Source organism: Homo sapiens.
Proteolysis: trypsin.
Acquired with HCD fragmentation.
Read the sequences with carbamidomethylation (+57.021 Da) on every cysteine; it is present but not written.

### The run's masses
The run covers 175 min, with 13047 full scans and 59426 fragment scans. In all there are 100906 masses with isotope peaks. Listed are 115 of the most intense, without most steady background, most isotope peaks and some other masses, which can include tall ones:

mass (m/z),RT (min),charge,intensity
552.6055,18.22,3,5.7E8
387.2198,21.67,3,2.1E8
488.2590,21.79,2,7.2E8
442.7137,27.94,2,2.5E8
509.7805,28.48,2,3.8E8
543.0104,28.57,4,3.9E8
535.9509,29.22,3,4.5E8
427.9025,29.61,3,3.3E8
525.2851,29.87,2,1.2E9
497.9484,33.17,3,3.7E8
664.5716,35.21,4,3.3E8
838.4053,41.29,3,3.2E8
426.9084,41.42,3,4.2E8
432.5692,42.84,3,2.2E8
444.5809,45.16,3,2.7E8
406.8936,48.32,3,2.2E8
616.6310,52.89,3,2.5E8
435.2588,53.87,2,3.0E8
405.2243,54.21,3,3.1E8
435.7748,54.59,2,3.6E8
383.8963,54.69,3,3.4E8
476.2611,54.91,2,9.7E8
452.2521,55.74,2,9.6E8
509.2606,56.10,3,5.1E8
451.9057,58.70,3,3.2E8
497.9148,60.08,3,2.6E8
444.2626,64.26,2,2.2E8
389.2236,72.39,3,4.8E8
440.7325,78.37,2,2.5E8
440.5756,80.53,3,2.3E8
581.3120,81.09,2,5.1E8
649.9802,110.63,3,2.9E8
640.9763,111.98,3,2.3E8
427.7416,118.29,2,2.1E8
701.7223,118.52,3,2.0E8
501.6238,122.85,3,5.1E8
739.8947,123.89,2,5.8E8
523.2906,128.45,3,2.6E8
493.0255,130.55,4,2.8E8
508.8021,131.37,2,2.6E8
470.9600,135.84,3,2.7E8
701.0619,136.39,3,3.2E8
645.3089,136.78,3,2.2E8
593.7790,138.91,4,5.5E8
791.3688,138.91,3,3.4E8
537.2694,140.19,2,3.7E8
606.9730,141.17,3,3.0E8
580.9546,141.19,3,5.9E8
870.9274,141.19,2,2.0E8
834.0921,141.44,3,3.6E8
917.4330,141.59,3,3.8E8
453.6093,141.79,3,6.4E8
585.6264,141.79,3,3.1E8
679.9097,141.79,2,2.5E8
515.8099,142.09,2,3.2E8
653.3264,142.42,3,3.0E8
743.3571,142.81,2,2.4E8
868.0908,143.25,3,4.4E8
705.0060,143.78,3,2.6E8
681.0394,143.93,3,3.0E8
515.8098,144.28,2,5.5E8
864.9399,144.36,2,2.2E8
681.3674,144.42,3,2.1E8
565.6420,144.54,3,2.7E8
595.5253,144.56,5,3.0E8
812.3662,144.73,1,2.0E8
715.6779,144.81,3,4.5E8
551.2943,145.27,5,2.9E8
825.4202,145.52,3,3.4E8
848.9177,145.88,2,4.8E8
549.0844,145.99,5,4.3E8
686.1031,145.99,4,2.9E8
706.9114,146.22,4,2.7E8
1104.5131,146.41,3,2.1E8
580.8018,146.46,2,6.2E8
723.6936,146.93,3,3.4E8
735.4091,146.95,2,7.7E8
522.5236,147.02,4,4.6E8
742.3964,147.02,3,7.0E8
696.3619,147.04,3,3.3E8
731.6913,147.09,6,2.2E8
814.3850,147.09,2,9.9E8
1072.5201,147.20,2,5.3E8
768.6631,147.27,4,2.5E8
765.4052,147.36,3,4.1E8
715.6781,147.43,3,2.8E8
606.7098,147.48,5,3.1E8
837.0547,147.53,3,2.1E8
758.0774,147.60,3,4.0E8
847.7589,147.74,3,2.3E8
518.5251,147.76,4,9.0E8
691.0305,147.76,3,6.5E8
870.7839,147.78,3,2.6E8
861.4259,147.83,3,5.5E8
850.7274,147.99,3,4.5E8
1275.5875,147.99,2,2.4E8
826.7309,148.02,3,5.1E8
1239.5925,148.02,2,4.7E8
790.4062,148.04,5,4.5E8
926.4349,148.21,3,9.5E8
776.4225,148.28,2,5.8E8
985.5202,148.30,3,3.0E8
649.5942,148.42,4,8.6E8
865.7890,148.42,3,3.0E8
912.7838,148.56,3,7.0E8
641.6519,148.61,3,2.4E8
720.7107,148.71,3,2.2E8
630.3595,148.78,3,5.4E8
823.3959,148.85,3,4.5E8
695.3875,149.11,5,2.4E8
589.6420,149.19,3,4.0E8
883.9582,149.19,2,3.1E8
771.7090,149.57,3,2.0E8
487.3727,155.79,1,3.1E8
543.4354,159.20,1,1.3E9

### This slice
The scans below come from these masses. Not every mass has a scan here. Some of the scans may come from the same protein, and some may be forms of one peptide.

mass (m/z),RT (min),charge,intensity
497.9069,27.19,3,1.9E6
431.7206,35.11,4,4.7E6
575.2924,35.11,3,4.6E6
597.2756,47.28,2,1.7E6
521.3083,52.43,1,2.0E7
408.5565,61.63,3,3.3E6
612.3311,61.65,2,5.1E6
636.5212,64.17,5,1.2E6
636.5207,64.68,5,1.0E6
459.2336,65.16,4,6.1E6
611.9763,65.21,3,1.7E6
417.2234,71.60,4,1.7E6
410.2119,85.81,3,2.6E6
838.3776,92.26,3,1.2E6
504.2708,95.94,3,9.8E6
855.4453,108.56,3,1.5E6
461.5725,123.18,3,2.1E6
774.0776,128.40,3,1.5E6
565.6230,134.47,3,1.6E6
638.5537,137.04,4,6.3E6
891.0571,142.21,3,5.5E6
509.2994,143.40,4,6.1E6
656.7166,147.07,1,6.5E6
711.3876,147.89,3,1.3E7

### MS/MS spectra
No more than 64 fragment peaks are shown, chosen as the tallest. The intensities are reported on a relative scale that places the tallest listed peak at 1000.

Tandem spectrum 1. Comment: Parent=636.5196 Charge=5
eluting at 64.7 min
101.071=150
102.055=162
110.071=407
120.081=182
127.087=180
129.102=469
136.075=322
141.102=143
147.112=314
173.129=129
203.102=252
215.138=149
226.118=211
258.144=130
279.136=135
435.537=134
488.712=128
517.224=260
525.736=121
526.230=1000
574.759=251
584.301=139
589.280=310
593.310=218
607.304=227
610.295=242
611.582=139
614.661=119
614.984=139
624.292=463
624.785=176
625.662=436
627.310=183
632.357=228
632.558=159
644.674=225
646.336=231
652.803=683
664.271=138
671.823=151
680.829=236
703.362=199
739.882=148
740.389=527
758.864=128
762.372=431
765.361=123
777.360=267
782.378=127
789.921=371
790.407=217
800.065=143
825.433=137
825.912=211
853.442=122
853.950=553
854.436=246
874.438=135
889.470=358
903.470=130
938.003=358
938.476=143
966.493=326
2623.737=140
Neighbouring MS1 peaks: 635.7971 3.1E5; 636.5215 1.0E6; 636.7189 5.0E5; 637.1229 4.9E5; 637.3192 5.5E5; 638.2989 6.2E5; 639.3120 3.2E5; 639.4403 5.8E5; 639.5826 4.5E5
Possible peptides: {"MSHPPNIPKEQTPAGTSNTTSVSVKPSEEK": "90%"}
Peak identities: 129.102 (y1-H2O+), 110.071 (H immonium), 147.112 (y1+), 589.280 (y5+), 777.360 (b7+), 203.102 (y3++), 680.829 (b12++), 646.336 (y12++), 825.912 (y16++), 703.362 (y13++), 102.055 (E immonium), 671.823 (b12-H2O++), 101.071 (Q immonium), 874.438 (b8+), 258.144 (y2-H2O+), 903.470 (y8+)

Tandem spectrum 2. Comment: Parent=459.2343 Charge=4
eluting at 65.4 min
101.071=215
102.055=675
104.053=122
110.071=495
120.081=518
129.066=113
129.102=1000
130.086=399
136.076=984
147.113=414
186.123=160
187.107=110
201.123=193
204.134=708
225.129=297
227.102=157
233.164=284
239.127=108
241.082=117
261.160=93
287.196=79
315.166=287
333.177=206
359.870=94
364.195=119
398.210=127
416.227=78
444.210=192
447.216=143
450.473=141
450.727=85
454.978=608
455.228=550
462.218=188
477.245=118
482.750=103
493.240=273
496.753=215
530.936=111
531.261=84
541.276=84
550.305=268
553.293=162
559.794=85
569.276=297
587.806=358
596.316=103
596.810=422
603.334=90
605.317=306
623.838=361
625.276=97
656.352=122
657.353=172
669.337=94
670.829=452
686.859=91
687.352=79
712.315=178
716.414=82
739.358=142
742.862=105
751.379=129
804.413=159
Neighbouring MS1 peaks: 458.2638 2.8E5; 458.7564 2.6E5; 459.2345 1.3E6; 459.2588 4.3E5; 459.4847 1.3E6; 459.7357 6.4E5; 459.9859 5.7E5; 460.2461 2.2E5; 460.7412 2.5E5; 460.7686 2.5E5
Possible peptides: {"KDLHMERVISYEEGK": "99%"}
Peak identities: 129.102 (y1-H2O+), 136.076 (Y immonium), 204.134 (y2+), 102.055 (E immonium), 454.978 (precursor-NH3++++), 455.228 (precursor-NH3++++ isotope), 110.071 (H immonium), 670.829 (y11++), 596.810 (b10-NH3++), 147.113 (y1+), 130.086 (y1-NH3+), 605.317 (b10++), 569.276 (y14+++), 315.166 (y3-H2O+), 493.240 (y12+++), 496.753 (b8-NH3++), 333.177 (y3+), 201.123 (internal IS), 444.210 (y4-H2O+), 462.218 (y4+), 712.315 (y6+), 553.293 (b9-NH3++), 186.123 (y2-H2O+), 227.102 (b2-NH3+), 447.216 (b7-NH3++), 739.358 (y12++), 751.379 (b12++), 104.053 (M immonium), 477.245 (b4-NH3+), 530.936 (y13+++), 187.107 (y2-NH3+), 239.127 (b4-NH3++), 742.862 (b12-NH3++), 596.316 (b10-H2O++), 625.276 (y5+), 686.859 (b11++)

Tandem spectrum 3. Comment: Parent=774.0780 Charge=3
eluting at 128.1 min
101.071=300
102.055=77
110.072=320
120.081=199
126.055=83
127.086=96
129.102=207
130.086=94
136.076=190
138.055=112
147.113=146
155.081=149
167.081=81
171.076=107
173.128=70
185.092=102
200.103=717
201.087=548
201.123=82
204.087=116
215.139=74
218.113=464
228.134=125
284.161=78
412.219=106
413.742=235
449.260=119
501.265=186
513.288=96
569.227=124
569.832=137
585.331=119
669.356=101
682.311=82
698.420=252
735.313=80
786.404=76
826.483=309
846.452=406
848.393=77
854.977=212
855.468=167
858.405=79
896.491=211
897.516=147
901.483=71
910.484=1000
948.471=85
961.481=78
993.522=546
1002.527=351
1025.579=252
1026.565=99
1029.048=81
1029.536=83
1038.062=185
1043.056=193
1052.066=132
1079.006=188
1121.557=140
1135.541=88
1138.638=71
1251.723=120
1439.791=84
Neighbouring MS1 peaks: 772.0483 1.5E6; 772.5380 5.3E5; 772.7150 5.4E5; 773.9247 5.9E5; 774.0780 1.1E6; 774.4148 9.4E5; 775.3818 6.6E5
Possible peptides: {"KKMVPDFYVDSIADLLPALQG": "40%"}
Peak identities: 993.522 (b18-H2O++), 846.452 (b7+), 1002.527 (b18++), 826.483 (y8+), 101.071 (Q immonium), 129.102 (b2++), 120.081 (F immonium), 136.076 (Y immonium), 897.516 (y9+)

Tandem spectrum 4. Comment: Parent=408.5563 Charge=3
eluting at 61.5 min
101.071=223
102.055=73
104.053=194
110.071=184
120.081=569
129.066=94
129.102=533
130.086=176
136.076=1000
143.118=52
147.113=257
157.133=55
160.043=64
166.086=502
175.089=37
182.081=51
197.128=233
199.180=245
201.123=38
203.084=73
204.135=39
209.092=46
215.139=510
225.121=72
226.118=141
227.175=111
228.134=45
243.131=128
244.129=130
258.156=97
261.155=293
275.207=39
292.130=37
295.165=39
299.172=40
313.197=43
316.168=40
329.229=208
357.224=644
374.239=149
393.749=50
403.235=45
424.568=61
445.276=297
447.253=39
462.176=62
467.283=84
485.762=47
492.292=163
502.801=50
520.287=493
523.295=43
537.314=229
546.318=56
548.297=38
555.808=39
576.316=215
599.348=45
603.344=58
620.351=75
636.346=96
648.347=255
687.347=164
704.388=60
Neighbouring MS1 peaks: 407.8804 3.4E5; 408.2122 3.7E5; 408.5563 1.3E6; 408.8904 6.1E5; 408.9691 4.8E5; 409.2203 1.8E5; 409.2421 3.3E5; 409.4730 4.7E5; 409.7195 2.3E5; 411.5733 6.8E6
Possible peptides: {"RTVYQMALNK": "99%"}
Peak identities: 136.076 (Y immonium), 357.224 (b3+), 129.102 (y1-H2O+), 520.287 (b4+), 445.276 (y4+), 261.155 (y2+), 147.113 (y1+), 648.347 (b5+), 101.071 (Q immonium), 576.316 (y5+), 329.229 (a3+), 104.053 (M immonium), 130.086 (y1-NH3+), 687.347 (y6-NH3+), 492.292 (a4+), 374.239 (y3+), 244.129 (y2-NH3+), 258.156 (b2+), 620.351 (a5+), 203.084 (internal MA), 228.134 (internal LN), 299.172 (internal ALN), 316.168 (internal MAL), 201.123 (internal TV), 175.089 (internal MA-CO), 292.130 (internal YQ)

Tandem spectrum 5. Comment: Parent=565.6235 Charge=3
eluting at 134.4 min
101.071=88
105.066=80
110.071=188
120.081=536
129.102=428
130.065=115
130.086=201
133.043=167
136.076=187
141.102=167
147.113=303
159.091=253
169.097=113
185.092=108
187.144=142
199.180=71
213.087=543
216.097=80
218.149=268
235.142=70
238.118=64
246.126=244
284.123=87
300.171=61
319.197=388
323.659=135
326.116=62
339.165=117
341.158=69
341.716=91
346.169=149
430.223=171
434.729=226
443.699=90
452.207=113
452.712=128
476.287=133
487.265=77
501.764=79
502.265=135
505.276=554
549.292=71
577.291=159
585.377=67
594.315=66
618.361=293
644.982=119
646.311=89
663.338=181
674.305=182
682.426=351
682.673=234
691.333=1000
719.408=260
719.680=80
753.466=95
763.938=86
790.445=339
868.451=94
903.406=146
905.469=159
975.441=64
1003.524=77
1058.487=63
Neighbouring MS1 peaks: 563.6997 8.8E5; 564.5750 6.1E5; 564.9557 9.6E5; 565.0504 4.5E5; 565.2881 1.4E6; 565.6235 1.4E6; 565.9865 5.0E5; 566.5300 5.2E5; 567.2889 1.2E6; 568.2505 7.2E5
Possible peptides: {"CLRFNPDATIWTAK with an M+2 precursor": "99%"}
Peak identities: 691.333 (b5+), 505.276 (y4+), 213.087 (internal PD), 120.081 (F immonium), 129.102 (y1-H2O+), 319.197 (y3+), 790.445 (y7+), 147.113 (y1+), 618.361 (y5+), 218.149 (y2+), 719.408 (y6+), 159.091 (W immonium), 246.126 (a2+), 130.086 (y1-NH3+), 674.305 (b5-NH3+), 663.338 (a5+), 430.223 (b3+), 133.043 (a1+), 905.469 (y8+), 577.291 (b4+), 346.169 (b5++), 903.406 (b7+), 502.265 (internal TIWT), 452.712 (b7++ isotope), 452.207 (b7++), 185.092 (internal PD-CO), 443.699 (b7-NH3++), 284.123 (internal PDA), 501.764 (y9++), 487.265 (y4-H2O+), 549.292 (a4+), 300.171 (internal IW)

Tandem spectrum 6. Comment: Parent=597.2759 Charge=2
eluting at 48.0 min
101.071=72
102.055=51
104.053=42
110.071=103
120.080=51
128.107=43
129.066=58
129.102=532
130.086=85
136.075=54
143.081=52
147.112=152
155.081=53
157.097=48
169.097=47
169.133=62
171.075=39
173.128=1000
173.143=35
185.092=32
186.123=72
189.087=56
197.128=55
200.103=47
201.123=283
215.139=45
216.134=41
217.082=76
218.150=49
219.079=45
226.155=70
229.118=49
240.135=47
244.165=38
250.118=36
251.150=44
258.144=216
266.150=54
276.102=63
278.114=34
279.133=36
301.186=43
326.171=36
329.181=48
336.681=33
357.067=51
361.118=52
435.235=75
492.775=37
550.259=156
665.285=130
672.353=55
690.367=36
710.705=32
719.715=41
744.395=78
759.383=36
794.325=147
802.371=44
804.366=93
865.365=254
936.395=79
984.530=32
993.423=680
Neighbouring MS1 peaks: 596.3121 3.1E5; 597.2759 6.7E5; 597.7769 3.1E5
Possible peptides: {"SIGAAEDDRPY": "99%"}
Peak identities: 173.128 (a2+), 993.423 (y9+), 201.123 (b2+), 865.365 (y7+), 258.144 (b3+), 550.259 (y4+), 794.325 (y6+), 665.285 (y5+), 936.395 (y8+), 435.235 (y3+), 101.071 (internal GA-CO), 129.066 (internal GA), 136.075 (Y immonium), 143.081 (internal AA), 102.055 (E immonium), 329.181 (b4+), 200.103 (internal GAA), 240.135 (b3-H2O+), 301.186 (a4+), 279.133 (y2+)

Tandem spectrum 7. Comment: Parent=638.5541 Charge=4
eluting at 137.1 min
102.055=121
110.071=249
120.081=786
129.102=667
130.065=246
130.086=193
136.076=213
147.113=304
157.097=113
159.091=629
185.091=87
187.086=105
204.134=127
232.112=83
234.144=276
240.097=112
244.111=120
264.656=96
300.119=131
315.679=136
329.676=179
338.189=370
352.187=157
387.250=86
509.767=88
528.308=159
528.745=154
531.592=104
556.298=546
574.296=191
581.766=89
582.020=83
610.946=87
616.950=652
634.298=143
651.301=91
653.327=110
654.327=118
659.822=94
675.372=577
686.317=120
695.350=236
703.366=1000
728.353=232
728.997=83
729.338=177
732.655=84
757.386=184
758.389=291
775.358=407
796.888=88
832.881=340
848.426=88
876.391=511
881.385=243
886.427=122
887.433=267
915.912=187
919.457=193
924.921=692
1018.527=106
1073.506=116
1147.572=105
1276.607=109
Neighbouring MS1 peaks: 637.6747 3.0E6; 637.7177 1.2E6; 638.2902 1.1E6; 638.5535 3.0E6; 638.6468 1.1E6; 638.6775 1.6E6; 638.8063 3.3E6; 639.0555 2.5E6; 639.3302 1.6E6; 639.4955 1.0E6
Possible peptides: {"GRVGWFPSDCLEEVANRSQESK": "99%"}
Peak identities: 703.366 (b6+), 120.081 (F immonium), 924.921 (y16++), 129.102 (y1-H2O+), 616.950 (y16+++), 159.091 (W immonium), 675.372 (a6+), 556.298 (b5+), 876.391 (y15++), 832.881 (y14++), 147.113 (y1+), 234.144 (y2+), 695.350 (y12++), 130.086 (y1-NH3+), 919.457 (y8+), 915.912 (y16-H2O++), 352.187 (b6++), 634.298 (precursor-NH3++++), 300.119 (internal PSD), 102.055 (E immonium), 157.097 (internal VG), 1276.607 (y11+), 1018.527 (y9+), 1147.572 (y10+), 509.767 (y9++), 848.426 (y7+), 185.091 (internal PS)

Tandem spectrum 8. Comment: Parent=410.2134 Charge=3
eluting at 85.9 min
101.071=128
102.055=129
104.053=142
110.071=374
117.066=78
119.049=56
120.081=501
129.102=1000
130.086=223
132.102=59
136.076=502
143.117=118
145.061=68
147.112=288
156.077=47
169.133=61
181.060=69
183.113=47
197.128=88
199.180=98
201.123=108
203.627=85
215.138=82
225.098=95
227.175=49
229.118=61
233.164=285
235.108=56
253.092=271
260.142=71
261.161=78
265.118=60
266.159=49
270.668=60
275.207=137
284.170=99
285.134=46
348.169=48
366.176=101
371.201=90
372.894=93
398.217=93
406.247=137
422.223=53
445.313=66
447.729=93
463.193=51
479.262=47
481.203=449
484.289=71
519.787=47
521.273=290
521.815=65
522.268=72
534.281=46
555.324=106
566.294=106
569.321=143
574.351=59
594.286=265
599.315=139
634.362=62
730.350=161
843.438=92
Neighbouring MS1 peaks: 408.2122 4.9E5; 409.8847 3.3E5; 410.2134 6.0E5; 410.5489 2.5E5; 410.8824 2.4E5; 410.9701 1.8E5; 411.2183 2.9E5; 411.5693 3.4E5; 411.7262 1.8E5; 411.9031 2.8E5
Possible peptides: {"GSQILMDLSHK": "90%"}
Peak identities: 129.102 (y1-H2O+), 110.071 (H immonium), 147.112 (y1+), 130.086 (y1-NH3+), 730.350 (y6+), 104.053 (M immonium), 599.315 (y5+), 101.071 (Q immonium), 284.170 (y2+), 843.438 (y7+), 371.201 (y3+), 117.066 (a2+), 484.289 (y4+), 145.061 (b2+), 422.223 (y7++), 266.159 (y2-H2O+), 534.281 (y9-NH3++)

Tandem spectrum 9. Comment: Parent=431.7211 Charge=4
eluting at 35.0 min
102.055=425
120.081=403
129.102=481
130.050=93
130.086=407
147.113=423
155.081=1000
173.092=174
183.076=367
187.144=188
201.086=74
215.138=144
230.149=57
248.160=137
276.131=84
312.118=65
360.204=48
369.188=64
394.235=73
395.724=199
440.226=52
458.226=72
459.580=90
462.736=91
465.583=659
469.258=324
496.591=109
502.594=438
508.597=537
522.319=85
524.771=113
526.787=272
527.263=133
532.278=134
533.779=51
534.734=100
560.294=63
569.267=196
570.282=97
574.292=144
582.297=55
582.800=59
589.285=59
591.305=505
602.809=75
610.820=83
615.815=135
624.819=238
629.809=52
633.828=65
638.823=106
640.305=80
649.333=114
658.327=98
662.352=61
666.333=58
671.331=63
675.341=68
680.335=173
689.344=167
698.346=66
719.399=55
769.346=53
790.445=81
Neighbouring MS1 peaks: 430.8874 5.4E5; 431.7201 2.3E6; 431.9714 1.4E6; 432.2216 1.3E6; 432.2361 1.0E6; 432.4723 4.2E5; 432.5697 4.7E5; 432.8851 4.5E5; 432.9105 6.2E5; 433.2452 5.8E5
Possible peptides: {"EAETRAEFAERSVTK": "99%"}
Peak identities: 465.583 (y12+++), 508.597 (y13+++), 129.102 (y1-H2O+), 102.055 (a1+), 147.113 (y1+), 130.086 (y1-NH3+), 120.081 (F immonium), 183.076 (b2-H2O+), 469.258 (y8++), 395.724 (y7++), 569.267 (b5-H2O+), 173.092 (a2+), 248.160 (y2+), 532.278 (y14+++), 524.771 (y9-H2O++), 790.445 (y7+), 640.305 (b6-H2O+), 201.086 (b2+), 312.118 (b3-H2O+), 560.294 (y10-H2O++), 230.149 (y2-H2O+), 719.399 (y6+), 769.346 (b7-H2O+), 533.779 (y9++), 360.204 (y6++)

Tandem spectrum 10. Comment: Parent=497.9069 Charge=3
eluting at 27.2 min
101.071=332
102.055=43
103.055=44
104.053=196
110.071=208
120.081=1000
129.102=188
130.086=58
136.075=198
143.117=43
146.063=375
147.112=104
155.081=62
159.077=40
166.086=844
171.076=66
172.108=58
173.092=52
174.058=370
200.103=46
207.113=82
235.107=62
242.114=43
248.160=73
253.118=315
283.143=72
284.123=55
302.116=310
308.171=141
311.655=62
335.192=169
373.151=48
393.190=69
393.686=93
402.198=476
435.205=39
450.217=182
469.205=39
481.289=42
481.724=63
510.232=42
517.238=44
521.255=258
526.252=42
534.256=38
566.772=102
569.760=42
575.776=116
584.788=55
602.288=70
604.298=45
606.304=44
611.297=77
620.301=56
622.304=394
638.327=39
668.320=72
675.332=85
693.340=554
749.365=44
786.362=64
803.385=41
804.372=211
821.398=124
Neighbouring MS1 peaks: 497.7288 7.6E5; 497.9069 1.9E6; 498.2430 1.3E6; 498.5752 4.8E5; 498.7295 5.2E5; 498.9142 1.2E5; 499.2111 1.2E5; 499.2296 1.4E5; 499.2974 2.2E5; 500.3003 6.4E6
Possible peptides: {"VAHSDKPGSTSTASF": "99%"}
Peak identities: 120.081 (F immonium), 166.086 (y1+), 253.118 (y2+), 110.071 (H immonium), 308.171 (b3+), 575.776 (b12-H2O++), 611.297 (b13-H2O++), 235.107 (y2-H2O+), 620.301 (b13++), 584.788 (b12++), 143.117 (a2+), 242.114 (internal PGS), 510.232 (b5+), 638.327 (b6+), 534.256 (b11++)

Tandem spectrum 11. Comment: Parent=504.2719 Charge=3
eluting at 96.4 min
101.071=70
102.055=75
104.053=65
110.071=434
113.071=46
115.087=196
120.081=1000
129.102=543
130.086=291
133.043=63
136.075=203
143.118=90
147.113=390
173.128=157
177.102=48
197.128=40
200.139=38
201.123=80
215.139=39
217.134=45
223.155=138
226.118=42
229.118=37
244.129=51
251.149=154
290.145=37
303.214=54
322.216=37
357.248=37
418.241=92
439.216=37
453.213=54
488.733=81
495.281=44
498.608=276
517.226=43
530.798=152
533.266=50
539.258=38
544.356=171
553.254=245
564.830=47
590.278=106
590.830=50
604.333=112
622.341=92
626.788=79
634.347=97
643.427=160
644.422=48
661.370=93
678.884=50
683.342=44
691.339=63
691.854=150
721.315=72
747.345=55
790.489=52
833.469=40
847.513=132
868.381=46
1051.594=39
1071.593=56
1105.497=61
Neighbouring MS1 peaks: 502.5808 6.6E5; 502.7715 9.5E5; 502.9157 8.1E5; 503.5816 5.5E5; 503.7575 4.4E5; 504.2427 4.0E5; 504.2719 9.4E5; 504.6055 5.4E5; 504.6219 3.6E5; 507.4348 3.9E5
Possible peptides: {"KDSEGFGFVLRGAK": "99%"}
Peak identities: 120.081 (F immonium), 129.102 (y1-H2O+), 147.113 (y1+), 130.086 (y1-NH3+), 544.356 (y5+), 643.427 (y6+), 691.854 (y13++), 847.513 (y8+), 634.347 (y12++), 201.123 (y2-NH3+), 102.055 (E immonium), 721.315 (b7+), 790.489 (y7+), 244.129 (b2+), 590.830 (y11++), 868.381 (b8+), 683.342 (y13-NH3++), 517.226 (b5+), 226.118 (b2-H2O+), 1051.594 (y10+), 200.139 (y2-H2O+), 322.216 (y6++)

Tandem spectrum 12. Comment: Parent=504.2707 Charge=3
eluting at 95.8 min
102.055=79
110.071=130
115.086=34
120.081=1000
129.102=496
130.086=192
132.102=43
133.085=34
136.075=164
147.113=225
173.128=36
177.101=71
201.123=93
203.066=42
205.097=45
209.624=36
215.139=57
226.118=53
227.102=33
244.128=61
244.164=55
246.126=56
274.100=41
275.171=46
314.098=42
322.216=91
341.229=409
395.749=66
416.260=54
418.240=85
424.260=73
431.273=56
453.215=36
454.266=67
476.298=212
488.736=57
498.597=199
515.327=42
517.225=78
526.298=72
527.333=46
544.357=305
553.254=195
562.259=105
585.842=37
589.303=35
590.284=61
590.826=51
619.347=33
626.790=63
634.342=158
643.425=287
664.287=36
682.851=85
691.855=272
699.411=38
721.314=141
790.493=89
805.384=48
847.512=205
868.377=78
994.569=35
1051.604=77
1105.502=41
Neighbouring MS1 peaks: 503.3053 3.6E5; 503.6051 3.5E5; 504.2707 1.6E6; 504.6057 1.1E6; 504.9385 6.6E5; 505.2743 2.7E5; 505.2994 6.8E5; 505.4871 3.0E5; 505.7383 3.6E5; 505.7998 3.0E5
The same precursor as scan 11. Shared peaks include scan 11's y6+, y6++, y7+, y8+, y10+, y11++, y12++ and y13++.
Possible peptides: {"KDSEGFGFVLRGAK": "99%"}
Peak identities: 120.081 (F immonium), 129.102 (y1-H2O+), 544.357 (y5+), 643.425 (y6+), 691.855 (y13++), 147.113 (y1+), 847.512 (y8+), 498.597 (precursor-NH3+++), 130.086 (y1-NH3+), 634.342 (y12++), 721.314 (b7+), 201.123 (y2-NH3+), 322.216 (y6++), 790.493 (y7+), 682.851 (b13++), 102.055 (E immonium), 517.225 (b5+), 868.377 (b8+), 1051.604 (y10+), 424.260 (y8++), 177.101 (internal GF-CO), 395.749 (y7++), 244.128 (b2+), 431.273 (y4+), 226.118 (b2-H2O+), 590.826 (y11++), 527.333 (y5-NH3+), 275.171 (y3+), 205.097 (internal GF), 203.066 (internal DS), 274.100 (internal SEG), 664.287 (b6+), 227.102 (b2-NH3+)

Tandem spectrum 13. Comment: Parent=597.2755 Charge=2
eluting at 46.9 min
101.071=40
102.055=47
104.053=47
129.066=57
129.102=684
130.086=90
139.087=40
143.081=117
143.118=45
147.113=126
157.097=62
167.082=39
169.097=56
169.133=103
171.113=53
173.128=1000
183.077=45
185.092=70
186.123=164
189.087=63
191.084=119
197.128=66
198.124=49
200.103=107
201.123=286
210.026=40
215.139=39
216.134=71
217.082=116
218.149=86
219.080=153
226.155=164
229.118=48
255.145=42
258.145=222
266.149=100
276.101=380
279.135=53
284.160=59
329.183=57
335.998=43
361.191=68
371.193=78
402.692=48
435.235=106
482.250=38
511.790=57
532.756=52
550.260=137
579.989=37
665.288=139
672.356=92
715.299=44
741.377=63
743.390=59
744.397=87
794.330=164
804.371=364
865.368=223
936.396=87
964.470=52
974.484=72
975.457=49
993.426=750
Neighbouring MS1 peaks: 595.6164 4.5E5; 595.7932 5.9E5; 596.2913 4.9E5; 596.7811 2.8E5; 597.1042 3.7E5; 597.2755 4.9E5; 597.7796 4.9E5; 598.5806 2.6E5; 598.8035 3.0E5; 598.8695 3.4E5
Same precursor as scan 6. The peaks in common include scan 6's y2+, y3+, y4+, y5+, y6+, y7+, y8+ and y9+.
Possible peptides: {"SIGAAEDDRPY": "99%"}
Peak identities: 173.128 (a2+), 993.426 (y9+), 201.123 (b2+), 865.368 (y7+), 258.145 (b3+), 794.330 (y6+), 665.288 (y5+), 550.260 (y4+), 200.103 (internal GAA), 435.235 (y3+), 936.396 (y8+), 329.183 (b4+), 279.135 (y2+), 102.055 (E immonium)

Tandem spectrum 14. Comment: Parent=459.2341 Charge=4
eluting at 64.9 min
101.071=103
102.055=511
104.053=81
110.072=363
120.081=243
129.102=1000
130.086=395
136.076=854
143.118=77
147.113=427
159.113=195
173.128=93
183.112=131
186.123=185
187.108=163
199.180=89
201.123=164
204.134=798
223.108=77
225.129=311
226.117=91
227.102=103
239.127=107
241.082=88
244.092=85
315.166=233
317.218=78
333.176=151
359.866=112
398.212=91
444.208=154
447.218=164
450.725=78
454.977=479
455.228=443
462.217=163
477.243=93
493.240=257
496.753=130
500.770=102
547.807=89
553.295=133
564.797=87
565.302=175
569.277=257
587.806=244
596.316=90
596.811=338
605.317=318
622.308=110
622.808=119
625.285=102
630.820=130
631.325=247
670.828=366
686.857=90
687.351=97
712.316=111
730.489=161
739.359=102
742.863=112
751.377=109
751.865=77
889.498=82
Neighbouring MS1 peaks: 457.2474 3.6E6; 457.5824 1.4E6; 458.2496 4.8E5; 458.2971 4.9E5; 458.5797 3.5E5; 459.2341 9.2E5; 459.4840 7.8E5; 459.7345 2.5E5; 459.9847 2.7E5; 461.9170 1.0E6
Same precursor as scan 2. Recurring here: that scan's y3+, y4+, y5+, y6+, y11++, y12++, y12+++ and y14+++.
Possible peptides: {"KDLHMERVISYEEGK": "99%"}
Peak identities: 129.102 (y1-H2O+), 136.076 (Y immonium), 204.134 (y2+), 102.055 (E immonium), 454.977 (precursor-NH3++++), 455.228 (precursor-NH3++++ isotope), 147.113 (y1+), 130.086 (y1-NH3+), 670.828 (y11++), 110.072 (H immonium), 596.811 (b10-NH3++), 605.317 (b10++), 493.240 (y12+++), 569.277 (y14+++), 315.166 (y3-H2O+), 186.123 (y2-H2O+), 201.123 (internal IS), 447.218 (b7-NH3++), 462.217 (y4+), 187.108 (y2-NH3+), 444.208 (y4-H2O+), 333.176 (y3+), 553.295 (b9-NH3++), 183.112 (internal IS-H2O), 496.753 (b8-NH3++), 742.863 (b12-NH3++), 712.316 (y6+), 751.377 (b12++), 239.127 (b4-NH3++), 227.102 (b2-NH3+), 625.285 (y5+), 739.359 (y12++), 477.243 (b4-NH3+), 173.128 (internal IS-CO), 226.117 (b2-H2O+), 686.857 (b11++), 596.316 (b10-H2O++), 104.053 (M immonium)

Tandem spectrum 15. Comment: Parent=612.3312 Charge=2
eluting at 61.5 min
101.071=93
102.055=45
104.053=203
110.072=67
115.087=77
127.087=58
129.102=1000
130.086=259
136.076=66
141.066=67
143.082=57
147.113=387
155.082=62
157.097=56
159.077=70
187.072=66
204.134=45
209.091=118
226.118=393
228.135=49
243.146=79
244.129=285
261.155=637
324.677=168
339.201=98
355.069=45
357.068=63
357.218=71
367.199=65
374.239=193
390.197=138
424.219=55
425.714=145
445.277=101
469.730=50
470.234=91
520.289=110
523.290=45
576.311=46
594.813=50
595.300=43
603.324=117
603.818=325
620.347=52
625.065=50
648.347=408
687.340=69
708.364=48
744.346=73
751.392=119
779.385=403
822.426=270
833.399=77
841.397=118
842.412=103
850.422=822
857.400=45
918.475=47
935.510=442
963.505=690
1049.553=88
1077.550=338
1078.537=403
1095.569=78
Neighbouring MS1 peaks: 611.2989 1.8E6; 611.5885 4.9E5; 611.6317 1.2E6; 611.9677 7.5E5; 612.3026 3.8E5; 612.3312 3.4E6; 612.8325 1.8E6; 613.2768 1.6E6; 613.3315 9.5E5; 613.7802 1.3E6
The same neutral mass as scan 4, in a different charge state and at about the same time. Recurring here: that scan's b4+, b5+, y1+, y2+, y3+, y4+ and y5+.
Possible peptides: {"RTVYQMALNK": "99%"}
Peak identities: 129.102 (y1-H2O+), 850.422 (b7+), 963.505 (b8+), 261.155 (y2+), 935.510 (a8+), 648.347 (b5+), 779.385 (b6+), 147.113 (y1+), 1077.550 (b9+), 603.818 (precursor-NH3++), 244.129 (y2-NH3+), 822.426 (a7+), 130.086 (y1-NH3+), 104.053 (M immonium), 374.239 (y3+), 324.677 (b5++), 425.714 (b7++), 390.197 (b6++), 751.392 (a6+), 603.324 (precursor-H2O++), 520.289 (b4+), 445.277 (y4+), 101.071 (Q immonium), 1049.553 (a9+), 243.146 (y2-H2O+), 833.399 (b7-NH3+), 136.076 (Y immonium), 620.347 (a5+), 228.135 (internal LN), 576.311 (y5+)

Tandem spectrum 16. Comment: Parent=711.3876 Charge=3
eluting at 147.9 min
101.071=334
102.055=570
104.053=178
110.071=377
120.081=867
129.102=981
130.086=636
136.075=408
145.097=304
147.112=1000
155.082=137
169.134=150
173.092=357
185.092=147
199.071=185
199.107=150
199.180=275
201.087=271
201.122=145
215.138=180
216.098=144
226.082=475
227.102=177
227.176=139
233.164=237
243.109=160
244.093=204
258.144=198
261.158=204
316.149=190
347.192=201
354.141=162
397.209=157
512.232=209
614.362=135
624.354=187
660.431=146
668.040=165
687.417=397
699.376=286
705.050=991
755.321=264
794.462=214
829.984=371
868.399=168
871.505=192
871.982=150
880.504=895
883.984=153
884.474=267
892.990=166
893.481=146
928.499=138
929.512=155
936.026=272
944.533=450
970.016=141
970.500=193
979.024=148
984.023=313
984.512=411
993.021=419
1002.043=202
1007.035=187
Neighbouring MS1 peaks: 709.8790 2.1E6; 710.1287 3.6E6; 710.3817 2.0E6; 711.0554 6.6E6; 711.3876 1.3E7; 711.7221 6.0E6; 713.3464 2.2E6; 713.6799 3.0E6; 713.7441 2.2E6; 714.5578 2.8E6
Possible peptides: {"ENQTAVDVFRRIILEAEK with an M+1 precursor": "90%"}
Peak identities: 147.112 (y1+), 705.050 (precursor-H2O+++), 129.102 (y1-H2O+), 880.504 (y15++), 120.081 (F immonium), 130.086 (y1-NH3+), 102.055 (a1+), 226.082 (b2-H2O+), 944.533 (y16++), 993.021 (b17++), 984.512 (b17-NH3++), 687.417 (y11++), 829.984 (y14++), 173.092 (internal TA), 101.071 (Q immonium), 984.023 (b17-H2O++), 145.097 (internal TA-CO), 199.180 (internal II-CO), 936.026 (y16-NH3++), 201.087 (internal EA), 884.474 (b15-NH3++), 794.462 (y13++), 244.093 (b2+), 347.192 (y3+), 258.144 (y2-H2O+), 871.505 (y15-H2O++), 892.990 (b15++), 668.040 (y17+++), 354.141 (b3-H2O+), 243.109 (internal NQ), 883.984 (b15-H2O++), 871.982 (y15-NH3++), 216.098 (a2+), 227.176 (internal II), 928.499 (b16++), 155.082 (internal TA-H2O)

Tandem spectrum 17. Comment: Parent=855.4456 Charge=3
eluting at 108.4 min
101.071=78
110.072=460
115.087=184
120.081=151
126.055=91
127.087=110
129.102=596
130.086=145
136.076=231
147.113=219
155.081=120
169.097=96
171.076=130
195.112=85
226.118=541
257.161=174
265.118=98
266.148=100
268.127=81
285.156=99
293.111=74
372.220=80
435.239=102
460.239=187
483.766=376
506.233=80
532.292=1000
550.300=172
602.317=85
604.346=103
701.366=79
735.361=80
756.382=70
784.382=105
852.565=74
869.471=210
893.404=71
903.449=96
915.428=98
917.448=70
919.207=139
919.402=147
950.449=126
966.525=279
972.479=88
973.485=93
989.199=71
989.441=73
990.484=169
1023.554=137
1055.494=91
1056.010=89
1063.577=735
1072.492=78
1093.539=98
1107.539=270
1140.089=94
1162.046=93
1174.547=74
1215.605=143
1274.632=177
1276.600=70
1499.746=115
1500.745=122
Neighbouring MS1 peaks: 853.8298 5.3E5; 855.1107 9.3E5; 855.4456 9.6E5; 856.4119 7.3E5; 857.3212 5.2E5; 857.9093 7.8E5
Possible peptides: {"GGGLPPAPSPTSPASPQPPPAVAAPSEK with an M+2 precursor": "90%"}
Peak identities: 532.292 (y11++), 1063.577 (y11+), 129.102 (y1-H2O+), 483.766 (y10++), 966.525 (y10+), 147.113 (y1+), 869.471 (y9+), 460.239 (y4+), 1274.632 (b15+), 257.161 (a4+), 550.300 (b7+), 130.086 (y1-NH3+), 1500.745 (b17+ isotope), 1499.746 (b17+), 435.239 (y9++), 266.148 (internal PPA), 285.156 (b4+), 602.317 (y6+), 101.071 (Q immonium)

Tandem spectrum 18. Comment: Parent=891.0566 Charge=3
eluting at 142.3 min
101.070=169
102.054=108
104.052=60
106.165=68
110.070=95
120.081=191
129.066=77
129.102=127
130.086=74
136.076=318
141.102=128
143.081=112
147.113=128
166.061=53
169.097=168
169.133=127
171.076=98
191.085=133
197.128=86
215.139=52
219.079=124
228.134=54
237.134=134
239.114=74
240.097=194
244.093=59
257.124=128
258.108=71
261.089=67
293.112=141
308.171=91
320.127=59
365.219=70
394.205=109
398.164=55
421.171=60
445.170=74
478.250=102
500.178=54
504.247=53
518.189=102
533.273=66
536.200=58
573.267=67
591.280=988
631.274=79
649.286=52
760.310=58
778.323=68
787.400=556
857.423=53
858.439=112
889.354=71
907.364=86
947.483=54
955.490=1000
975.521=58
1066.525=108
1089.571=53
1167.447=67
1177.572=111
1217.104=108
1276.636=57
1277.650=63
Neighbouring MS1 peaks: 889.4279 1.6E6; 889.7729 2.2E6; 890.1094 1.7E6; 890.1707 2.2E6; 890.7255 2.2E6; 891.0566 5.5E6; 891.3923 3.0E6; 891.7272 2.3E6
Possible peptides: {"SMTSELEEMEYEQQPAPVPSMEK with an M+1 precursor": "95%"}
Peak identities: 955.490 (y9+), 591.280 (y5+), 787.400 (y7+), 136.076 (Y immonium), 240.097 (internal EQ-H2O), 101.070 (Q immonium), 169.097 (internal PA), 293.112 (internal EY), 191.085 (a2+), 147.113 (y1+), 257.124 (internal QQ), 141.102 (internal PA-CO), 129.102 (y1-H2O+), 169.133 (internal PV-CO), 219.079 (b2+), 858.439 (y8+), 394.205 (y7++), 102.054 (E immonium), 1066.525 (y10-NH3+), 518.189 (b5-H2O+), 478.250 (y9++), 197.128 (internal PV), 907.364 (b8+), 631.274 (b6-H2O+), 130.086 (y1-NH3+), 258.108 (internal EQ), 889.354 (b8-H2O+), 365.219 (internal PAPV), 778.323 (b7+), 1167.447 (b10+), 573.267 (y5-H2O+), 261.089 (internal EM), 533.273 (y10-H2O++), 104.052 (M immonium), 421.171 (internal YEQ), 320.127 (b3+), 760.310 (b7-H2O+), 536.200 (b5+), 649.286 (b6+)

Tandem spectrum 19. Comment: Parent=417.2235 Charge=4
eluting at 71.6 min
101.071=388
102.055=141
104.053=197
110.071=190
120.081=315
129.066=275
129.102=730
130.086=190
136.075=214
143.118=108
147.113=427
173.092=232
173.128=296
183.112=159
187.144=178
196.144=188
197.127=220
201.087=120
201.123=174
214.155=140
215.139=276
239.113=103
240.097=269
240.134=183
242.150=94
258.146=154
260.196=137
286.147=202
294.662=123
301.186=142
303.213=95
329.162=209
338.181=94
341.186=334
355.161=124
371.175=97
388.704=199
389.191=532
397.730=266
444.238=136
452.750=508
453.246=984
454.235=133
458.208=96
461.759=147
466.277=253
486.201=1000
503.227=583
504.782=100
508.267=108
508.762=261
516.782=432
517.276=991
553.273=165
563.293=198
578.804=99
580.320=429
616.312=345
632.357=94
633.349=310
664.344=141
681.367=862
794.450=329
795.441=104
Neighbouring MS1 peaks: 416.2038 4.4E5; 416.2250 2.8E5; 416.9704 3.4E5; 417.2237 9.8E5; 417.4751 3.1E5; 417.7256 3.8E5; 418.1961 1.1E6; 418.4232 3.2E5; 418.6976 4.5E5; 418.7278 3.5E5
Possible peptides: {"KEMNIQQLTNYRK": "99%"}
Peak identities: 486.201 (b4-NH3+), 517.276 (y8-NH3++), 453.246 (y7-NH3++), 681.367 (y5+), 129.102 (y1-H2O+), 503.227 (b4+), 452.750 (y7-H2O++), 516.782 (y8-H2O++), 580.320 (y4+), 147.113 (y1+), 101.071 (Q immonium), 616.312 (b5+), 341.186 (y5++), 794.450 (y6+), 215.139 (internal LT), 397.730 (y6++), 466.277 (y3+), 197.127 (internal LT-H2O), 136.075 (Y immonium), 563.293 (y4-NH3+), 104.053 (M immonium), 130.086 (y1-NH3+), 240.134 (b2-H2O+), 187.144 (internal LT-CO), 258.146 (b2+), 461.759 (y7++), 664.344 (y5-NH3+), 102.055 (E immonium), 214.155 (internal IQ-CO), 371.175 (b3-H2O+), 303.213 (y2+), 242.150 (internal IQ)

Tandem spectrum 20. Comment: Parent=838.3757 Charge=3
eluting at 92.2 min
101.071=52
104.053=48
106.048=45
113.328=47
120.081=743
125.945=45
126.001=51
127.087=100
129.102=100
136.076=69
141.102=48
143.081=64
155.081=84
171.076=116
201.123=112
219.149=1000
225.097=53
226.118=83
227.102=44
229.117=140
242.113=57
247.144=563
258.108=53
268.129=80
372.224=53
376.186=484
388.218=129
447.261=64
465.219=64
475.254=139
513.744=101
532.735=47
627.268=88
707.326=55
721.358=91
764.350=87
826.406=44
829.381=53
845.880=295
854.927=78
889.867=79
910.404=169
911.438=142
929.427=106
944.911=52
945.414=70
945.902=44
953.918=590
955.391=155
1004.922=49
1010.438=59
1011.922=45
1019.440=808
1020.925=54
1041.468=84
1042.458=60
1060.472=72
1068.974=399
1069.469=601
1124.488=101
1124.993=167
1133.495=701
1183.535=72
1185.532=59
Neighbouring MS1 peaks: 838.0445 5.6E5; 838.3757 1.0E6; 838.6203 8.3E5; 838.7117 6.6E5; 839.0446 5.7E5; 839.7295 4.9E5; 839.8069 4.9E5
Possible peptides: {"FVEVMSEYNATQSDYRERCK with an M+1 precursor": "99%"}
Peak identities: 219.149 (a2+), 1019.440 (y16++), 120.081 (F immonium), 1133.495 (y18++), 1069.469 (y17++ isotope), 953.918 (y15++), 247.144 (b2+), 376.186 (b3+), 1068.974 (y17++), 845.880 (y13++), 910.404 (y14++), 1124.993 (y18-H2O++ isotope), 229.117 (internal VE), 475.254 (b4+), 201.123 (internal VE-CO), 513.744 (y7++), 1124.488 (y18-H2O++), 129.102 (y1-H2O+), 764.350 (y12++), 945.414 (y15-NH3++), 136.076 (Y immonium), 447.261 (a4+), 1010.438 (y16-H2O++), 707.326 (y11++), 101.071 (Q immonium), 944.911 (y15-H2O++), 104.053 (M immonium)

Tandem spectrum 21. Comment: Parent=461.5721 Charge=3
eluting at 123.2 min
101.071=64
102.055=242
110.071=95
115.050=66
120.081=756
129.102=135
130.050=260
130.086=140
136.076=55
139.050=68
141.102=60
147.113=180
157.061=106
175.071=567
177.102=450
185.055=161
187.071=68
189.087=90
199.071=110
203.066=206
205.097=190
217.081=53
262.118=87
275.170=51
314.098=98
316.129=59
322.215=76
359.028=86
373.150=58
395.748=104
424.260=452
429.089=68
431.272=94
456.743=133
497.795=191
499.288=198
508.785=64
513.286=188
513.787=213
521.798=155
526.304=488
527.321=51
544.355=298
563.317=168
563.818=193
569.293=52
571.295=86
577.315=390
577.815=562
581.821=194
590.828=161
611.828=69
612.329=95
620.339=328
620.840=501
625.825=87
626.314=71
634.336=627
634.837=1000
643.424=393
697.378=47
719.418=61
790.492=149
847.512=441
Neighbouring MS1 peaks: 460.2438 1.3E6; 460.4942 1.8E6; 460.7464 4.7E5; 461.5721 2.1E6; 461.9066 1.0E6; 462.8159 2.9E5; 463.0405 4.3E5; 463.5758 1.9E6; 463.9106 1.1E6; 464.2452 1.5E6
Relative to scan 12, the neutral mass is about 128.10 Da lighter. Shared peaks include that scan's y6+, y6++, y7+, y7++, y8+, y8++, y11++ and y12++.
Possible peptides: {"DSEGFGFVLRGAK": "99%"}
Peak identities: 120.081 (F immonium), 634.336 (y12++), 175.071 (a2+), 526.304 (y10++), 424.260 (y8++), 177.102 (internal GF-CO), 847.512 (y8+), 643.424 (y6+), 544.355 (y5+), 102.055 (E immonium), 203.066 (b2+), 581.821 (y11-H2O++), 497.795 (y9++), 205.097 (internal GF), 147.113 (y1+), 185.055 (b2-H2O+), 590.828 (y11++), 790.492 (y7+), 130.086 (y1-NH3+), 129.102 (y1-H2O+), 199.071 (internal SE-H2O), 395.748 (y7++), 314.098 (b3-H2O+), 431.272 (y4+), 189.087 (internal SE-CO), 625.825 (y12-NH3++), 262.118 (internal GFG), 322.215 (y6++), 187.071 (internal EG), 217.081 (internal SE), 275.170 (y3+)

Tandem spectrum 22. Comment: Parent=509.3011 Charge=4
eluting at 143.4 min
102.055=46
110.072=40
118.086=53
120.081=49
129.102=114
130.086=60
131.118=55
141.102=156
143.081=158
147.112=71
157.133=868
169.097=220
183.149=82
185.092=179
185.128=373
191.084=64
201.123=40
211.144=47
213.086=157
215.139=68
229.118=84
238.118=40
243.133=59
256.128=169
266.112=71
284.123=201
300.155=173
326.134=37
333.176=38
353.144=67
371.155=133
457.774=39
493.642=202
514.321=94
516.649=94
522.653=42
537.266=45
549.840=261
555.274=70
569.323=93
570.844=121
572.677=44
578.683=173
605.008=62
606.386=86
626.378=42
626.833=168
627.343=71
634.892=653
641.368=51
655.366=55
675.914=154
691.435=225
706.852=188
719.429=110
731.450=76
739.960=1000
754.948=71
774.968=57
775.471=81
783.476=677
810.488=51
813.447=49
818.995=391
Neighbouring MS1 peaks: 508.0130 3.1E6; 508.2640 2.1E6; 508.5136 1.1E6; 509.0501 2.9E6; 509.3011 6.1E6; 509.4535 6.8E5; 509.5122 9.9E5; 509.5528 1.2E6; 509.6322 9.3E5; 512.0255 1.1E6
Possible peptides: {"ALDPASPLGLALAARERALK with an M+1 precursor": "99%"}
Peak identities: 739.960 (y14++), 157.133 (a2+), 783.476 (y15++), 634.892 (y12++), 818.995 (y16++), 185.128 (b2+), 549.840 (y10++), 691.435 (y13++), 169.097 (internal PA), 493.642 (y14+++), 284.123 (internal DPA), 185.092 (internal SP), 300.155 (b3+), 578.683 (y17+++), 256.128 (internal PAS), 143.081 (internal AA), 213.086 (internal DP), 141.102 (internal PA-CO), 371.155 (internal DPAS), 129.102 (y1-H2O+), 514.321 (y9++), 606.386 (y11++), 229.118 (internal LD), 183.149 (internal PL-CO), 775.471 (y15-NH3++ isotope), 731.450 (y14-NH3++), 147.112 (y1+), 555.274 (b6+), 130.086 (y1-NH3+), 774.968 (y15-NH3++), 810.488 (y16-NH3++), 211.144 (internal PL), 102.055 (E immonium), 537.266 (b6-H2O+), 522.653 (y15+++), 626.378 (y12-NH3++), 238.118 (internal PAS-H2O), 201.123 (internal LD-CO), 457.774 (y8++)

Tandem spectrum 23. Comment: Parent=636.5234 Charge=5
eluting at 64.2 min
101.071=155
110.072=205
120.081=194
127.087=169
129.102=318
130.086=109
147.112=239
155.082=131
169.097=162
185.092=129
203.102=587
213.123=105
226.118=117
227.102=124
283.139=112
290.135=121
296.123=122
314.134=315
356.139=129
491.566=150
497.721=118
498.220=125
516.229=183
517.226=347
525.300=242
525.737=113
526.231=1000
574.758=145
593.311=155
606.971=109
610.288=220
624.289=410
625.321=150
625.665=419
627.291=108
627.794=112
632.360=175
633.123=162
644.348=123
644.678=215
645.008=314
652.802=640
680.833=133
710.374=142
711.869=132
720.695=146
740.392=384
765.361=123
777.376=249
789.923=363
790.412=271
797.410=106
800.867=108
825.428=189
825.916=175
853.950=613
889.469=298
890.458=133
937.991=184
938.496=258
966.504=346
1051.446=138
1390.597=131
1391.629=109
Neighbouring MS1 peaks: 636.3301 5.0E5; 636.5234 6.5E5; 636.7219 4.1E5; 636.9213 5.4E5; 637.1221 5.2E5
Same precursor as scan 1. Shared peaks include that scan's b7+, b12++, y1+, y3++ and y16++.
Possible peptides: {"MSHPPNIPKEQTPAGTSNTTSVSVKPSEEK": "90%"}
Peak identities: 203.102 (y3++), 129.102 (y1-H2O+), 777.376 (b7+), 147.112 (y1+), 110.072 (H immonium), 825.916 (y16++), 633.123 (precursor-NH3^5), 101.071 (Q immonium), 680.833 (b12++), 356.139 (b3+), 227.102 (b4++), 130.086 (y1-NH3+), 606.971 (y18+++), 797.410 (y15++)

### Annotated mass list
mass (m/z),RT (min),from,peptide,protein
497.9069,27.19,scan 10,VAHSDKPGSTSTASF,VAPA
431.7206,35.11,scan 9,EAETRAEFAERSVTK,TPM1
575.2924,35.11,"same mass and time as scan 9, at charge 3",EAETRAEFAERSVTK,TPM1
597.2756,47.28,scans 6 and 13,SIGAAEDDRPY,SHANK1
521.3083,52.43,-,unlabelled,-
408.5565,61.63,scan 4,RTVYQMALNK,SHANK1
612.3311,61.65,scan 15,RTVYQMALNK,SHANK1
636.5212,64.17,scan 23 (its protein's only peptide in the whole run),MSHPPNIPKEQTPAGTSNTTSVSVKPSEEK,GABRA5 (rests on one peptide)
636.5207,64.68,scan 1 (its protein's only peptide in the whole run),MSHPPNIPKEQTPAGTSNTTSVSVKPSEEK,GABRA5 (rests on one peptide)
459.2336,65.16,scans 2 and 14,KDLHMERVISYEEGK,RHEB
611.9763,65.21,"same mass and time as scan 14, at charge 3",KDLHMERVISYEEGK,RHEB
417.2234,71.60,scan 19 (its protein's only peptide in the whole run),KEMNIQQLTNYRK,CALB2 (rests on one peptide)
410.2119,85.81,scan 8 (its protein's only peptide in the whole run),GSQILMDLSHK,NEURL1 (rests on one peptide)
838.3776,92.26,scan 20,FVEVMSEYNATQSDYRERCK with an M+1 precursor,STX1A
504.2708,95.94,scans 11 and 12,KDSEGFGFVLRGAK,SHANK1
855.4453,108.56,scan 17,GGGLPPAPSPTSPASPQPPPAVAAPSEK with an M+2 precursor,SHANK1
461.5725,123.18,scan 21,DSEGFGFVLRGAK,SHANK1
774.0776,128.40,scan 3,KKMVPDFYVDSIADLLPALQG (only a guess),"PGP, if the peptide is right"
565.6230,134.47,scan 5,CLRFNPDATIWTAK with an M+2 precursor,SHANK1
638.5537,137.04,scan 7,GRVGWFPSDCLEEVANRSQESK,SHANK1
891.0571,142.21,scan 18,SMTSELEEMEYEQQPAPVPSMEK with an M+1 precursor,SHANK1
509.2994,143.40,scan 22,ALDPASPLGLALAARERALK with an M+1 precursor,SHANK1
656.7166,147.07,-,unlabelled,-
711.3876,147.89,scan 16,ENQTAVDVFRRIILEAEK with an M+1 precursor,RHEB

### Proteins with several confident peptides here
- Scans 2, 14 and 16: 2 peptides of GTP-binding protein Rheb (RHEB, Q15382). These scans cover residues 121-135 and 152-169 of its 184 residues.
- Scans 4, 5, 6, 7, 11, 12, 13, 15, 17, 18, 21 and 22: 9 peptides of SH3 and multiple ankyrin repeat domains protein 1 (SHANK1, Q9Y566). These scans cover residues 87-100, 598-619, 669-682, 788-810, 812-821, 890-900, 1123-1150 and 1346-1365 of its 2161 residues.